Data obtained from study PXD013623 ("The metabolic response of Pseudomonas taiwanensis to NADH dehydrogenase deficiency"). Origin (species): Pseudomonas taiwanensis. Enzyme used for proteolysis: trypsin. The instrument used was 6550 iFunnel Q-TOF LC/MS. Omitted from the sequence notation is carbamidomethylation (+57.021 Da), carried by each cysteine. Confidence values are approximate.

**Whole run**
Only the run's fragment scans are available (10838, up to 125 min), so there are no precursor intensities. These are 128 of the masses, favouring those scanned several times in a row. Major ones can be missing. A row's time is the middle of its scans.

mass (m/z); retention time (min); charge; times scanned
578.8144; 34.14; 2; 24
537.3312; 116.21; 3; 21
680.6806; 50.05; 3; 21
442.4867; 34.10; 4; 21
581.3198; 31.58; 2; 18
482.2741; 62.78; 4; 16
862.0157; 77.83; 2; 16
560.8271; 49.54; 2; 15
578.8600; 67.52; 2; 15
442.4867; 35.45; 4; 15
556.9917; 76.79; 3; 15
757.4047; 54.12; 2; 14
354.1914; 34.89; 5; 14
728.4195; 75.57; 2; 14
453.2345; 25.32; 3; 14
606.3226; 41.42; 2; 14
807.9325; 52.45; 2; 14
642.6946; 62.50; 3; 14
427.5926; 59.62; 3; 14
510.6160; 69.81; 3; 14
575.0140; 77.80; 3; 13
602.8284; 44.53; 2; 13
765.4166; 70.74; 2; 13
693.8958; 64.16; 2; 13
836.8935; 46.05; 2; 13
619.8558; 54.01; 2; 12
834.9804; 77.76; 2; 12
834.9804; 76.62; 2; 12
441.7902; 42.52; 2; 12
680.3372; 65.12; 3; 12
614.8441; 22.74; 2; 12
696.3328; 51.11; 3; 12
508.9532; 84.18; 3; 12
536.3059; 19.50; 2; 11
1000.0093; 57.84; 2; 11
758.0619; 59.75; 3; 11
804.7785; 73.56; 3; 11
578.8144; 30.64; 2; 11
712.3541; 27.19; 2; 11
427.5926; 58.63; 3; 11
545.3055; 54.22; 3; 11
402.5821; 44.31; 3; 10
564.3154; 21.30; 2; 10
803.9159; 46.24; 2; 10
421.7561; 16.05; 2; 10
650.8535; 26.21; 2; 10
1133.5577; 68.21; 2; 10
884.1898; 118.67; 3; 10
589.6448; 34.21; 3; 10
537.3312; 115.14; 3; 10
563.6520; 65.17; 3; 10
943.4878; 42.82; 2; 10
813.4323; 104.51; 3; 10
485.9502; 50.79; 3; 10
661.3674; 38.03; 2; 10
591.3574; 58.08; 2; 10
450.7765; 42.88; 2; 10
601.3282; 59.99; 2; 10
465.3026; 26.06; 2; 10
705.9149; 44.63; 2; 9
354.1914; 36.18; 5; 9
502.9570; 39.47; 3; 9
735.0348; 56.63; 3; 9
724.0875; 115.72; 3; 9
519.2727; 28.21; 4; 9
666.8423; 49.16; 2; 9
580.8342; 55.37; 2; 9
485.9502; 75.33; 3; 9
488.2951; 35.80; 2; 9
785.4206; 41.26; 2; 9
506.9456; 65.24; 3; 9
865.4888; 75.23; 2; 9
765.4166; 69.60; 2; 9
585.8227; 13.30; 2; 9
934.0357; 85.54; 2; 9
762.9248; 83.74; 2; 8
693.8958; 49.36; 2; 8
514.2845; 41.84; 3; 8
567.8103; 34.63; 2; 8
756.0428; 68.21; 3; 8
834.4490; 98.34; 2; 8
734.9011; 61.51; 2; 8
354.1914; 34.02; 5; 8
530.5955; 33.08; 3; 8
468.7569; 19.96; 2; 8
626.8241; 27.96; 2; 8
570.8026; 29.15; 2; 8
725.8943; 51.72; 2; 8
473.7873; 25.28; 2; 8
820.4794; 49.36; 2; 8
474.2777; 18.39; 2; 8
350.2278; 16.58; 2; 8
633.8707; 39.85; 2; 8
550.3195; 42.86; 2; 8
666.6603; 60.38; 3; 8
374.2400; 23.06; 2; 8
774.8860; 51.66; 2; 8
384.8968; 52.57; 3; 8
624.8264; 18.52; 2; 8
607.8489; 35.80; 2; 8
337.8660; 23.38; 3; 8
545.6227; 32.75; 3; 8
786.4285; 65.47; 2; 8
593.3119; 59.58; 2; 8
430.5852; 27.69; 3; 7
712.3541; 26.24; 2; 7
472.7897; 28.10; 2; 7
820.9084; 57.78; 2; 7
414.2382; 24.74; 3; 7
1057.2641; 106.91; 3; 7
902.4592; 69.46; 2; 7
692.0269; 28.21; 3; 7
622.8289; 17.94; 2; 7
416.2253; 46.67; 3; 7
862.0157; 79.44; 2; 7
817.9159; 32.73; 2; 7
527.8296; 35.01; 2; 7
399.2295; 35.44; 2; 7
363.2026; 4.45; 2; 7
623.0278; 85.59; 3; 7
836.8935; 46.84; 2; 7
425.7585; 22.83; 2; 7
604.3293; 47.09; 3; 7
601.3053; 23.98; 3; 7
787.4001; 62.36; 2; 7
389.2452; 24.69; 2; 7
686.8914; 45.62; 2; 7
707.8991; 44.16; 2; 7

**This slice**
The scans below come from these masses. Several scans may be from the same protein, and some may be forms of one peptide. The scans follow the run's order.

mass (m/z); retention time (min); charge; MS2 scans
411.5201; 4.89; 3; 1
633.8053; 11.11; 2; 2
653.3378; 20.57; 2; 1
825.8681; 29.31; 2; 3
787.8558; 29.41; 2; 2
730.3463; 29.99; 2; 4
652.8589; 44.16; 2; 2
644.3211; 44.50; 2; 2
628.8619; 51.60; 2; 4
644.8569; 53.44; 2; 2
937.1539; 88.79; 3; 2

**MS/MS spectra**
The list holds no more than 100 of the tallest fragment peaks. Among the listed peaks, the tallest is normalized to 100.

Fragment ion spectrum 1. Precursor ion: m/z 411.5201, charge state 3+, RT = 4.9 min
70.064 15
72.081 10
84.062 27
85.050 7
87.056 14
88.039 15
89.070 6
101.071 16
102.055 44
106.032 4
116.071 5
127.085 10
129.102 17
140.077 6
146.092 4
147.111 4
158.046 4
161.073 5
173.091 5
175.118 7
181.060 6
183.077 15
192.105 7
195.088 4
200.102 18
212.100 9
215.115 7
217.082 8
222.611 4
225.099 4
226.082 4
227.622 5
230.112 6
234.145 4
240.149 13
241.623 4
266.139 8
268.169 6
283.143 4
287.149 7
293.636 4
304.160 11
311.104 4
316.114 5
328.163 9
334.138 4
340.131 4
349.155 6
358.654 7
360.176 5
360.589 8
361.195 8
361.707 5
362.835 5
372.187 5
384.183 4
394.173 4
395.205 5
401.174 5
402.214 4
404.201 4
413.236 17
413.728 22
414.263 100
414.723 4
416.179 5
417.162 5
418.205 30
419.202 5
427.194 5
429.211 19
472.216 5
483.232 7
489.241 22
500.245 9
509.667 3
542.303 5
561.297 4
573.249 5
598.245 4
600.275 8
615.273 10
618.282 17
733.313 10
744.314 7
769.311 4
Hits:
* AQQTADEANER: confident, 99%
Source protein: Outer membrane lipoprotein I (ICN73_15695, A0A7L9GAB2)
Fragment matches: imm N 87.056, imm D 88.039, imm Q 101.071, imm E 102.055, y1 175.118, b2-NH3 183.077, b2 200.102, y2 304.160, int ADE 316.114, b3 328.163, y3-NH3 401.174, int QTAD 416.179, int TADE 417.162, y3 418.205, b4 429.211, y4-NH3 472.216, y4 489.241, b5 500.245, b6-NH3 598.245, y5-H2O 600.275, b6 615.273, y5 618.282, y6 733.313, b7 744.314

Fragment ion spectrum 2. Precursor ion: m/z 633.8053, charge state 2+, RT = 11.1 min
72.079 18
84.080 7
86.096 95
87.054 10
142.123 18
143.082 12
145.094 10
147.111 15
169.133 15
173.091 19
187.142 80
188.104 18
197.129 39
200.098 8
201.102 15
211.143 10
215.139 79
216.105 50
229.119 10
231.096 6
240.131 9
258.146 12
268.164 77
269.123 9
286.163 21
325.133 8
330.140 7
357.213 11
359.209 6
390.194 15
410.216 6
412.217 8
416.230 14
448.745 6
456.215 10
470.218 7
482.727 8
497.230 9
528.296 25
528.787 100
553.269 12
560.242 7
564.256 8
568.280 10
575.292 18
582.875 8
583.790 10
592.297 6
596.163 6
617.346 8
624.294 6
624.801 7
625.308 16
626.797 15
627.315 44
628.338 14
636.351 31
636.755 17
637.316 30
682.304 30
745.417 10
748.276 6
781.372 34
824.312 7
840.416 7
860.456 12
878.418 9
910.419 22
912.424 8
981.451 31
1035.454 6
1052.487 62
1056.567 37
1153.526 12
Hits:
* LTAAEVEYNEK: probable, 90%
Source protein: Class I SAM-dependent methyltransferase (HU747_17670, A0ABR6VAK0)
Fragment matches: imm V 72.079, imm K-NH3 84.080, imm L/I 86.096, imm N 87.054, int AA 143.082, y1 147.111, int TA 173.091, a2 187.142, b2-H2O 197.129, b2 215.139, int EV 229.119, y2-H2O 258.146, b3-H2O 268.164, b4 357.213, y3 390.194, y4 553.269, parent-H2O++ 624.801, parent-NH3++ 625.308, y5 682.304, y6 781.372, y7 910.419, y8 981.451, y9-NH3 1035.454, y9 1052.487, y10 1153.526

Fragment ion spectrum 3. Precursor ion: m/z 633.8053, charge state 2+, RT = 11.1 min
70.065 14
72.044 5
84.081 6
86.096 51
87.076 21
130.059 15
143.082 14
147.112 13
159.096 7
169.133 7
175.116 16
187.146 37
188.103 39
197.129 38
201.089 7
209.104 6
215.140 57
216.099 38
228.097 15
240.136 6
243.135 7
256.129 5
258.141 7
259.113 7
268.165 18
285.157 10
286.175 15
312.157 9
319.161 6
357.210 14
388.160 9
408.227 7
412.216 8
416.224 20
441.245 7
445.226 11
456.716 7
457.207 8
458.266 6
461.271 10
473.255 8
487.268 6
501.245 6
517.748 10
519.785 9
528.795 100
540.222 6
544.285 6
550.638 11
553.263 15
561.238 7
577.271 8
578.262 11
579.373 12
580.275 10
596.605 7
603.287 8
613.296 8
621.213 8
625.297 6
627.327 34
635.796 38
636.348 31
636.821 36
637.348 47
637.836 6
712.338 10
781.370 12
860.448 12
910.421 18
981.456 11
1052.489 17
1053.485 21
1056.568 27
The same precursor as scan 2 and at about the same time. The peaks in common include scan 2's b2, b4, y1, y4, y6, y7, y8 and y9.
Hits:
* LTAAEVEYNEK: probable, 90%
Source protein: Class I SAM-dependent methyltransferase (HU747_17670, A0ABR6VAK0)
Fragment matches: imm K-NH3 84.081, imm L/I 86.096, y1 147.112, a2 187.146, b2-H2O 197.129, b2 215.140, y2-H2O 258.141, b3-H2O 268.165, b3 286.175, b4 357.210, y9-H2O++ 517.748, y4 553.263, y10++ 577.271, parent-NH3++ 625.297, y6 781.370, y7 910.421, y8 981.456, y9 1052.489, y9 iso1 1053.485

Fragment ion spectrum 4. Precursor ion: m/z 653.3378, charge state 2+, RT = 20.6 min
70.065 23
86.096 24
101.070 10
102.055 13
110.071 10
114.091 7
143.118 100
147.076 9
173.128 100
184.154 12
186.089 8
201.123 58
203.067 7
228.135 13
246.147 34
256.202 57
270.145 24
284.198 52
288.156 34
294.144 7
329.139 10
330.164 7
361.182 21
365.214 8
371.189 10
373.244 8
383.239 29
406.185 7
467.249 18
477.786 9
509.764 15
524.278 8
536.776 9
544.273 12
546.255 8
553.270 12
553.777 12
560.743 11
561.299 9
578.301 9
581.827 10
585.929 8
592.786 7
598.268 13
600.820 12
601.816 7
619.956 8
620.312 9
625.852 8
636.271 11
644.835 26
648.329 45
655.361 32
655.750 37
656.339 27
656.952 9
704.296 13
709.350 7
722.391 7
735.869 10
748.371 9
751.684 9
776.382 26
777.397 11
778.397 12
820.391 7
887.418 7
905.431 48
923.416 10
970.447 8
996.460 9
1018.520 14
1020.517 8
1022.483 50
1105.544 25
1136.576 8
Hits:
* SLSLEQSSLDAR: probable, 90%
Source protein: Flagellar hook-associated protein 2 (fliD, A0ABR6VA30)
Fragment matches: imm L/I 86.096, imm Q 101.070, imm E 102.055, a2 173.128, b2 201.123, b3-H2O 270.145, b3 288.156, int SLE 330.164, y3 361.182, y9++ 509.764, y5-NH3 544.273, y10++ 553.270, y10++ iso1 553.777, y5 561.299, y11-H2O++ 600.820, y6 648.329, y7 776.382, y8-H2O 887.418, y8 905.431, y9 1018.520, y10 1105.544

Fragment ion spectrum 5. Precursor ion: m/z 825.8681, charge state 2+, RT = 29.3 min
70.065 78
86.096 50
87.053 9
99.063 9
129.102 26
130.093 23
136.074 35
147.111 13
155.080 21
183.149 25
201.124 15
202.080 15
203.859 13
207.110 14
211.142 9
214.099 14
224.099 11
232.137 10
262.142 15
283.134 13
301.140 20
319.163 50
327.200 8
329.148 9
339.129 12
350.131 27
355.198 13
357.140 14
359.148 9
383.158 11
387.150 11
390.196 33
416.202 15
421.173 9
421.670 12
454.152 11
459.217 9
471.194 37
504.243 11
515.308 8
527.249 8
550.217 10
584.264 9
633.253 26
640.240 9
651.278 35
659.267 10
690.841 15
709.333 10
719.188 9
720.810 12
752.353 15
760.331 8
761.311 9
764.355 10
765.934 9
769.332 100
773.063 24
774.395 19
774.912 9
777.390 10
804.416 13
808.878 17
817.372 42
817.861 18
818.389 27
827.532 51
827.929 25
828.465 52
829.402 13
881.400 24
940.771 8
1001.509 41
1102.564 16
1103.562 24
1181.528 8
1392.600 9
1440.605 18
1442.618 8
Hits:
* LPGSDNWETFNAGDK: confident, 99%
Source protein: Pyrimidine/purine nucleoside phosphorylase (ppnP, A0ABR6VC06)
Fragment matches: imm P 70.065, imm L/I 86.096, y1-H2O 129.102, y1 147.111, a2 183.149, b2 211.142, y2 262.142, y3 319.163, a4 327.200, b4 355.198, int PGSD 357.140, y4 390.196, y5 504.243, b6 584.264, y13++ 720.810, y7 752.353, y14-H2O++ 760.331, y14++ 769.332, parent-NH3++ 817.372, y8 881.400, y10 1181.528, y13 1440.605

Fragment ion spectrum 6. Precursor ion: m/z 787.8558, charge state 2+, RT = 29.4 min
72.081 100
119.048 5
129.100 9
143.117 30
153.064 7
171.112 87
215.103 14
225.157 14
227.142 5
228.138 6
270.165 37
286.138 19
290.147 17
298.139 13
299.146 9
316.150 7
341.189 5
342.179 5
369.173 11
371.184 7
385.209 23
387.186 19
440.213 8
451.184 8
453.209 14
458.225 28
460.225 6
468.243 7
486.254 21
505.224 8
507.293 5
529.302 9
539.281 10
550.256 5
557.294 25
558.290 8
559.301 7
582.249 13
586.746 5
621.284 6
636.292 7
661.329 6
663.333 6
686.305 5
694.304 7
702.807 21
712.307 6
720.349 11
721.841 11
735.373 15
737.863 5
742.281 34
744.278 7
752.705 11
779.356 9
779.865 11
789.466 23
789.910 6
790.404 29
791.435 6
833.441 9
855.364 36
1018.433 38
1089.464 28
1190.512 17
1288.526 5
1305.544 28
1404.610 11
Hits:
* VAVDTAYLCEYRD: confident, 99%
Source protein: Pyrimidine/purine nucleoside phosphorylase (ppnP, A0ABR6VC06)
Fragment matches: imm V 72.081, a2 143.117, b2 171.112, int VD 215.103, int AVD 286.138, y2 290.147, int VDT-H2O 298.139, int VDT 316.150, b4 385.209, int AVDT 387.186, int DTAY 451.184, y3 453.209, b5-H2O 468.243, b5 486.254, b6-H2O 539.281, b6 557.294, y4 582.249, y11++ 702.807, b7 720.349, y5 742.281, parent-NH3++ 779.356, parent-NH3++ iso1 779.865, b8 833.441, y6 855.364, y7 1018.433, y8 1089.464, y9 1190.512, y10-NH3 1288.526, y10 1305.544, y11 1404.610

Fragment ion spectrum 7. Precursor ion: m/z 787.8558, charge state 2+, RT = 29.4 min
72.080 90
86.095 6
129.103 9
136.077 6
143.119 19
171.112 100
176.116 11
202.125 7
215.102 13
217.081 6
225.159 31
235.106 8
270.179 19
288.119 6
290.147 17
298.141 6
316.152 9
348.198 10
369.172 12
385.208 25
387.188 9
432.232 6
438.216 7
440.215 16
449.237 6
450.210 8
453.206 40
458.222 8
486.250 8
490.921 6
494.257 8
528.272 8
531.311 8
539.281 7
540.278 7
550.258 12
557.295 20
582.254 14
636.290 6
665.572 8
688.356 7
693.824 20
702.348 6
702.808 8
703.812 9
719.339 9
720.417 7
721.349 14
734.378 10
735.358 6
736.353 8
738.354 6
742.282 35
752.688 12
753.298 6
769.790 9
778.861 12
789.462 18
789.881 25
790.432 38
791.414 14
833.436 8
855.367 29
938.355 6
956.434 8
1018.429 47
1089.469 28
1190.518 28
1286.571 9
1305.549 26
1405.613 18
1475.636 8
Same precursor as scan 6 and at about the same time. Shared peaks include scan 6's y4, y5, y6, y7, y8, y9, y10 and y11++.
Hits:
* VAVDTAYLCEYRD: confident, 99%
Source protein: Pyrimidine/purine nucleoside phosphorylase (ppnP, A0ABR6VC06)
Fragment matches: imm V 72.080, imm L/I 86.095, imm Y 136.077, a2 143.119, b2 171.112, int VD 215.102, int DT 217.081, int AY 235.106, b3 270.179, int DTA 288.119, y2 290.147, int VDT-H2O 298.141, int VDT 316.152, b4 385.208, int AVDT 387.188, int TAYL 449.237, y3 453.206, b5 486.250, b6-H2O 539.281, b6 557.295, y4 582.254, b7-H2O 702.348, y11++ 702.808, b12++ 721.349, y5 742.282, parent-H2O++ 778.861, b8 833.436, y6 855.367, y7 1018.429, y8 1089.469, y9 1190.518, y10 1305.549, y12 1475.636

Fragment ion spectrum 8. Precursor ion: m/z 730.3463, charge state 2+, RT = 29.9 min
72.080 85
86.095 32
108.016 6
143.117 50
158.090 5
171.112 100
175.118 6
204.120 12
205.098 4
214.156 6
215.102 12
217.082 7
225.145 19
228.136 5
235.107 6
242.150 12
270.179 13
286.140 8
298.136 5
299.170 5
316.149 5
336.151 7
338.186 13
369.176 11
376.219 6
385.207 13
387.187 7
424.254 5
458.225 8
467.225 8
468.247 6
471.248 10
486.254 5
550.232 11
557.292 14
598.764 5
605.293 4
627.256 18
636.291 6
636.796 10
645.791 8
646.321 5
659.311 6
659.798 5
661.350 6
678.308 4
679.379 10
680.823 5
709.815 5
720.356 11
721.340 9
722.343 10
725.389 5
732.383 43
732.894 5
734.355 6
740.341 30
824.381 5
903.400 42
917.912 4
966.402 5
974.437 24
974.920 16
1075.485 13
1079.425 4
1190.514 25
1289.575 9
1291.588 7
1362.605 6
Compared with scan 6, the neutral mass is about 115.02 Da lighter. Shared peaks include scan 6's b2, b4, b5, b6 and b7. Shifted by that mass: scan 6's y3 to 338.186 (y2 here), y4 to 467.225 (y3 here), y5 to 627.256 (y4 here), y6 to 740.341 (y5 here), y7 to 903.400 (y6 here).
Hits:
* VAVDTAYLCEYR: confident, 99%
Source protein: Pyrimidine/purine nucleoside phosphorylase (ppnP, A0ABR6VC06)
Fragment matches: imm V 72.080, imm L/I 86.095, a2 143.117, y1-NH3 158.090, b2 171.112, y1 175.118, int VD 215.102, int DT 217.082, int AY 235.107, b3 270.179, int AVD 286.140, int VDT-H2O 298.136, int VDT 316.149, y2 338.186, b4 385.207, int AVDT 387.187, y3 467.225, b5-H2O 468.247, b5 486.254, b6 557.292, y4 627.256, y10-H2O++ 636.291, b7 720.356, parent-H2O++ 721.340, y5 740.341, y6 903.400, y7 974.437, y8 1075.485, y9 1190.514, y10 1289.575

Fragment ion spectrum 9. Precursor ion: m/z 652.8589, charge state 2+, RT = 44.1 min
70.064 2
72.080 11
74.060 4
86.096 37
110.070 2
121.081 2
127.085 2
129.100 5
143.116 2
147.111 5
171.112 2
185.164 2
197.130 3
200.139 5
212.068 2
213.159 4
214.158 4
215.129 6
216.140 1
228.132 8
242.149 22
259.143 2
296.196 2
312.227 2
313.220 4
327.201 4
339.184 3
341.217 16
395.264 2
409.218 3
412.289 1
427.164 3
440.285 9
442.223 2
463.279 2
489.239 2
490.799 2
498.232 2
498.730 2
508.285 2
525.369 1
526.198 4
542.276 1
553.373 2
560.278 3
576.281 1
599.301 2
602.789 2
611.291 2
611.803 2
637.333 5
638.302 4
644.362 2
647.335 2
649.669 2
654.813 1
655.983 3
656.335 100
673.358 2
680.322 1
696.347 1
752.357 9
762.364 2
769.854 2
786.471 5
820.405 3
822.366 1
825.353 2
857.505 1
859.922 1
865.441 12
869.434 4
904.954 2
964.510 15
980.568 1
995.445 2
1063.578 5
Hits:
* GAIVVLDEVAYR: confident, 99%
Source protein: Class I SAM-dependent methyltransferase (HU747_17670, A0ABR6VAK0)
Fragment matches: imm V 72.080, imm L/I 86.096, a3 214.158, b3 242.149, int IVV 312.227, a4 313.220, b4 341.217, y3 409.218, a5 412.289, b5 440.285, y4 508.285, b6 553.373, y5 637.333, parent-NH3++ 644.362, y6 752.357, y7 865.441, y8 964.510, y9 1063.578

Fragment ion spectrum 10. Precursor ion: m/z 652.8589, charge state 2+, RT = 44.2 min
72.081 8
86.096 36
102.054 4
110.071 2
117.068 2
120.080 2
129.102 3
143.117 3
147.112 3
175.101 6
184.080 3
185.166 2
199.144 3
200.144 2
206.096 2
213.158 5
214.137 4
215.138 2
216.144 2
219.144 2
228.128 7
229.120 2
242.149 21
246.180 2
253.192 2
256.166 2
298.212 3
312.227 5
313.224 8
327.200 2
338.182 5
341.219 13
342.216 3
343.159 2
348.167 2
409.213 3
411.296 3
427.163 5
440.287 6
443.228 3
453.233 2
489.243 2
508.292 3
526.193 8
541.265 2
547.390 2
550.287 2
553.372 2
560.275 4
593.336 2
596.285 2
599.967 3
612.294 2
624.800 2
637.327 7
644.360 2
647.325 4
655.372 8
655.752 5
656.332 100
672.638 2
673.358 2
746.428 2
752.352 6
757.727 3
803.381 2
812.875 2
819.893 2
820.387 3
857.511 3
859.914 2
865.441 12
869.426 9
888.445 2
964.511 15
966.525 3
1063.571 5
Same precursor as scan 9 and at about the same time. The peaks in common include scan 9's b6, y3, y4, y5, y6, y7, y8 and y9.
Hits:
* GAIVVLDEVAYR: confident, 99%
Source protein: Class I SAM-dependent methyltransferase (HU747_17670, A0ABR6VAK0)
Fragment matches: imm V 72.081, imm L/I 86.096, imm E 102.054, b3 242.149, int IVV 312.227, a4 313.224, y2 338.182, b4 341.219, y3 409.213, b5 440.287, y4 508.292, b6 553.372, y5 637.327, parent-NH3++ 644.360, y6 752.352, y7 865.441, y8 964.511, y9 1063.571

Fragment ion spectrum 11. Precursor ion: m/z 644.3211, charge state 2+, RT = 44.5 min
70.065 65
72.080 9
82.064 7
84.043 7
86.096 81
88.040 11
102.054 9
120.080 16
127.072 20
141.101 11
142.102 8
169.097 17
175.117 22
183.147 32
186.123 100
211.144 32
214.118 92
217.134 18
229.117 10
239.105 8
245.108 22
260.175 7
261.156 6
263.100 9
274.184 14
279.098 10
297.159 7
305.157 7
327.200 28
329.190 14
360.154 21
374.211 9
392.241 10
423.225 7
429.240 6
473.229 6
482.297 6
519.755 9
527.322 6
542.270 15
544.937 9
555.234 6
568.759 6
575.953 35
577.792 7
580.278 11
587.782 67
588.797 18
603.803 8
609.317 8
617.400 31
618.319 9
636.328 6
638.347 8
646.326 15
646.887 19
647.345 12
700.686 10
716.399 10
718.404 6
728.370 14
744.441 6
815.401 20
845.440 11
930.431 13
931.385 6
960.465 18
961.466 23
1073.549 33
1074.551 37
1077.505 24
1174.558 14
Hits:
* LPFDSSVGYFR: confident, 99%
Source protein: Class I SAM-dependent methyltransferase (HU747_17670, A0ABR6VAK0)
Fragment matches: imm P 70.065, imm V 72.080, imm L/I 86.096, imm D 88.040, imm F 120.080, y1 175.117, a2 183.147, b2 211.144, y2-NH3 305.157, int PFD 360.154, y4 542.270, y10++ 587.782, y6 728.370, y7 815.401, y8 930.431, y9 1077.505, y10 1174.558

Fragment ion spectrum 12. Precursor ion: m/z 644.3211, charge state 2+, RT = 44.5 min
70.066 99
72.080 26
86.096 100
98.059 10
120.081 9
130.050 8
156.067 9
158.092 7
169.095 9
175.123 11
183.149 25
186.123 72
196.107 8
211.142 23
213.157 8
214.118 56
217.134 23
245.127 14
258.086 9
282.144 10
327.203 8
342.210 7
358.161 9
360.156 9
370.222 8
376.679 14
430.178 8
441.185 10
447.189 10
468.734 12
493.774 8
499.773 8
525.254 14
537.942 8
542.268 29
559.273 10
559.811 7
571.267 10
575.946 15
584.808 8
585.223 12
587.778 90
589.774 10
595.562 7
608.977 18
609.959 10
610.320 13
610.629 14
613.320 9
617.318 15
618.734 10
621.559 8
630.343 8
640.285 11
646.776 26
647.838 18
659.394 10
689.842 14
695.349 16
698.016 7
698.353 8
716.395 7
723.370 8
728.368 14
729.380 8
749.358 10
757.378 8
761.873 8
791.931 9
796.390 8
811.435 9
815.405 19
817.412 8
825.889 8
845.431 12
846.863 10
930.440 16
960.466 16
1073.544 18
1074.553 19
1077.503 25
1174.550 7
The same precursor as scan 11 and at about the same time. The peaks in common include scan 11's b2, y4, y6, y7, y8, y9, y10 and y10++.
Hits:
* LPFDSSVGYFR: confident, 99%
Source protein: Class I SAM-dependent methyltransferase (HU747_17670, A0ABR6VAK0)
Fragment matches: imm P 70.066, imm V 72.080, imm L/I 86.096, imm F 120.081, y1-NH3 158.092, a2 183.149, b2 211.142, int PFD 360.156, int PFDS 447.189, y4-NH3 525.254, y4 542.268, y10++ 587.778, y6 728.368, y7 815.405, y8 930.440, y9 1077.503, y10 1174.550

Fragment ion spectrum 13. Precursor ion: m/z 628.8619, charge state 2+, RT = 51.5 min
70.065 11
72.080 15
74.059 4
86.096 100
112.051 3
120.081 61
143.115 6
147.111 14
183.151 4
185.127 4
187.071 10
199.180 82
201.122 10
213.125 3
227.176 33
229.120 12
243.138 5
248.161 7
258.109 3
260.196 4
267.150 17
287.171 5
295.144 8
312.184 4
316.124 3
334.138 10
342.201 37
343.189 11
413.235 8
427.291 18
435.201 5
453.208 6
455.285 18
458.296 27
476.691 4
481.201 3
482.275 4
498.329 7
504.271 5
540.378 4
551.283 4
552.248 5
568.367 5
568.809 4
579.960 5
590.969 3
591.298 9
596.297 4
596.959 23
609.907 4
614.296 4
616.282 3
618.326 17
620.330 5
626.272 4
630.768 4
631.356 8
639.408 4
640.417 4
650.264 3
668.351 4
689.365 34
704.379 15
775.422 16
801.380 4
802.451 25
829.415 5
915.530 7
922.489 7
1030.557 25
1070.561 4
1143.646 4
Hits:
* LLDILACPITK: confident, 99%
Source protein: UPF0434 protein HU747_12445 (ICN73_13780, A0A7L9G9A6)
Fragment matches: imm P 70.065, imm T 74.059, imm L/I 86.096, y1 147.111, int LA 185.127, a2 199.180, int LD-CO 201.122, b2 227.176, int LD 229.120, y2 248.161, b3 342.201, int DILA 413.235, a4 427.291, b4 455.285, y4 458.296, a5 540.378, b5 568.367, y5 618.326, b6 639.408, y6 689.365, y7 802.451, y8 915.530, y9 1030.557, y10 1143.646

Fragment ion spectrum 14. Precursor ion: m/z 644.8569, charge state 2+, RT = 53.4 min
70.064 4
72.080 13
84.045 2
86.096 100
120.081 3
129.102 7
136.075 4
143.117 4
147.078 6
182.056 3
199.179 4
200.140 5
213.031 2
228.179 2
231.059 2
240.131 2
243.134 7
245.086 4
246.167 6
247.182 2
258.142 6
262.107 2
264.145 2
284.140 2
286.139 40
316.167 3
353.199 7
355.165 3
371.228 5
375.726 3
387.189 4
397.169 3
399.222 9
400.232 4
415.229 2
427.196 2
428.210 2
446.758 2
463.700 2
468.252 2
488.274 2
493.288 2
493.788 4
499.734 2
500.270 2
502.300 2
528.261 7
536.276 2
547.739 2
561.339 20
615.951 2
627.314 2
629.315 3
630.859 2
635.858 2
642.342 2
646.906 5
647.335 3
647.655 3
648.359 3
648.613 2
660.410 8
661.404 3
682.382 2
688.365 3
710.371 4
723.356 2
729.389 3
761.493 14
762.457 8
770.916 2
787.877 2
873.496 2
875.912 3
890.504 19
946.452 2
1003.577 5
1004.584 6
Hits:
* GDILETVPAFVK: probable, 90%
Source protein: Class I SAM-dependent methyltransferase (HU747_17670, A0ABR6VAK0)
Fragment matches: imm P 70.064, imm V 72.080, imm E-H2O 84.045, imm L/I 86.096, imm F 120.081, y1-H2O 129.102, int LE 243.134, a3 258.142, b3 286.139, int PAF 316.167, a4 371.228, b4 399.222, y9-H2O++ 493.288, y9-NH3++ 493.788, a5 500.270, y9++ 502.300, b5 528.261, y5 561.339, b6 629.315, parent-H2O++ 635.858, y6 660.410, b7-H2O 710.371, y8 890.504, y9 1003.577

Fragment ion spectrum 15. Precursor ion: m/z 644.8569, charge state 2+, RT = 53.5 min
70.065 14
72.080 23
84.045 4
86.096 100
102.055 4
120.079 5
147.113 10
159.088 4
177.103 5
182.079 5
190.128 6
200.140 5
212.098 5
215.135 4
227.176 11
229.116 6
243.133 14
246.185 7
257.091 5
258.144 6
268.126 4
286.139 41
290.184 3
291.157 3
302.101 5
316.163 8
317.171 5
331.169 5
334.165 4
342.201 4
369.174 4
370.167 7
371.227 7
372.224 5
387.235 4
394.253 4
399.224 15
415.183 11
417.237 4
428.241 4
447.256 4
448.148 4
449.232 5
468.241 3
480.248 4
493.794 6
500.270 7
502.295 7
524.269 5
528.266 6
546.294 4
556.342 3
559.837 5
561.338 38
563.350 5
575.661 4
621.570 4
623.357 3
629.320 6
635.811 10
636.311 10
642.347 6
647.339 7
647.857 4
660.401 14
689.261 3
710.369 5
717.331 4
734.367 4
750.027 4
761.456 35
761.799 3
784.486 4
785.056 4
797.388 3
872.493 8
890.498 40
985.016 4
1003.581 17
The same precursor as scan 14 and at about the same time. The peaks in common include that scan's b3, b4, b5, b6, y5, y8, y9 and y9++.
Hits:
* GDILETVPAFVK: confident, 99%
Source protein: Class I SAM-dependent methyltransferase (HU747_17670, A0ABR6VAK0)
Fragment matches: imm P 70.065, imm V 72.080, imm E-H2O 84.045, imm L/I 86.096, imm E 102.055, imm F 120.079, y1 147.113, int IL 227.176, int LE 243.133, a3 258.144, b3-H2O 268.126, b3 286.139, int PAF 316.163, int DIL 342.201, a4 371.227, y7-H2O++ 372.224, b4 399.224, y4-NH3 447.256, a5 500.270, y9++ 502.295, b5 528.266, y5 561.338, b6 629.320, b7-H2O 710.369, y7 761.456, y8-H2O 872.493, y8 890.498, y9 1003.581

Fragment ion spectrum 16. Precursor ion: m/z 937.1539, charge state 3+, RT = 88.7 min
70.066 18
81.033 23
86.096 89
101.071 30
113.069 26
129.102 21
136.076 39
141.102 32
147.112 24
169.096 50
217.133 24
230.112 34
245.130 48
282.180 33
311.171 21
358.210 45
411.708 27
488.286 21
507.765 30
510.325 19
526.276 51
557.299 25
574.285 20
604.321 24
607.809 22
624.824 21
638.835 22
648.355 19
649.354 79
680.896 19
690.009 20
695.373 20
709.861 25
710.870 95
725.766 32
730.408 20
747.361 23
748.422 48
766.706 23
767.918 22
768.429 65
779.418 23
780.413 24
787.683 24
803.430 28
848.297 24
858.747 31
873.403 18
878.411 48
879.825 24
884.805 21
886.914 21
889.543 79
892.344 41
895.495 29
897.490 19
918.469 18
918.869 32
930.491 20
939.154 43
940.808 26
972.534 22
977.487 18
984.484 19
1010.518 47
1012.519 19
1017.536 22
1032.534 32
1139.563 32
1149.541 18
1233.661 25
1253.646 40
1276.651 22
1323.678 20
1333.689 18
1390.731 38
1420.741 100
Hits: unknown

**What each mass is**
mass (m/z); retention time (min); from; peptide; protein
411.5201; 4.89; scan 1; AQQTADEANER; Outer membrane lipoprotein I (A0A7L9GAB2)
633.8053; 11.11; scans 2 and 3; LTAAEVEYNEK; Class I SAM-dependent methyltransferase (A0ABR6VAK0)
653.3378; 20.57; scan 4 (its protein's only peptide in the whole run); SLSLEQSSLDAR; fliD (rests on one peptide)
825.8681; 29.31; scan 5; LPGSDNWETFNAGDK; ppnP
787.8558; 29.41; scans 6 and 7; VAVDTAYLCEYRD; ppnP
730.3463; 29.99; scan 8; VAVDTAYLCEYR; ppnP
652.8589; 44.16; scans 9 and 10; GAIVVLDEVAYR; Class I SAM-dependent methyltransferase (A0ABR6VAK0)
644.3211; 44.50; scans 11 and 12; LPFDSSVGYFR; Class I SAM-dependent methyltransferase (A0ABR6VAK0)
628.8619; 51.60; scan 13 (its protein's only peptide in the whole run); LLDILACPITK; UPF0434 protein HU747_12445 (A0A7L9G9A6) (rests on one peptide)
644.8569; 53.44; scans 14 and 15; GDILETVPAFVK; Class I SAM-dependent methyltransferase (A0ABR6VAK0)
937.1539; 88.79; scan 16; no label; -

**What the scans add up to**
- Scans 2, 3, 9, 10, 11, 12, 14 and 15: 4 peptides of Class I SAM-dependent methyltransferase (HU747_17670, A0ABR6VAK0). These scans cover residues 6-16, 150-161, 195-206 and 229-239 of its 240 residues.
- Scans 5, 6, 7 and 8: 3 peptides of Pyrimidine/purine nucleoside phosphorylase (ppnP, A0ABR6VC06). These scans cover residues 55-69 and 82-94 of its 94 residues.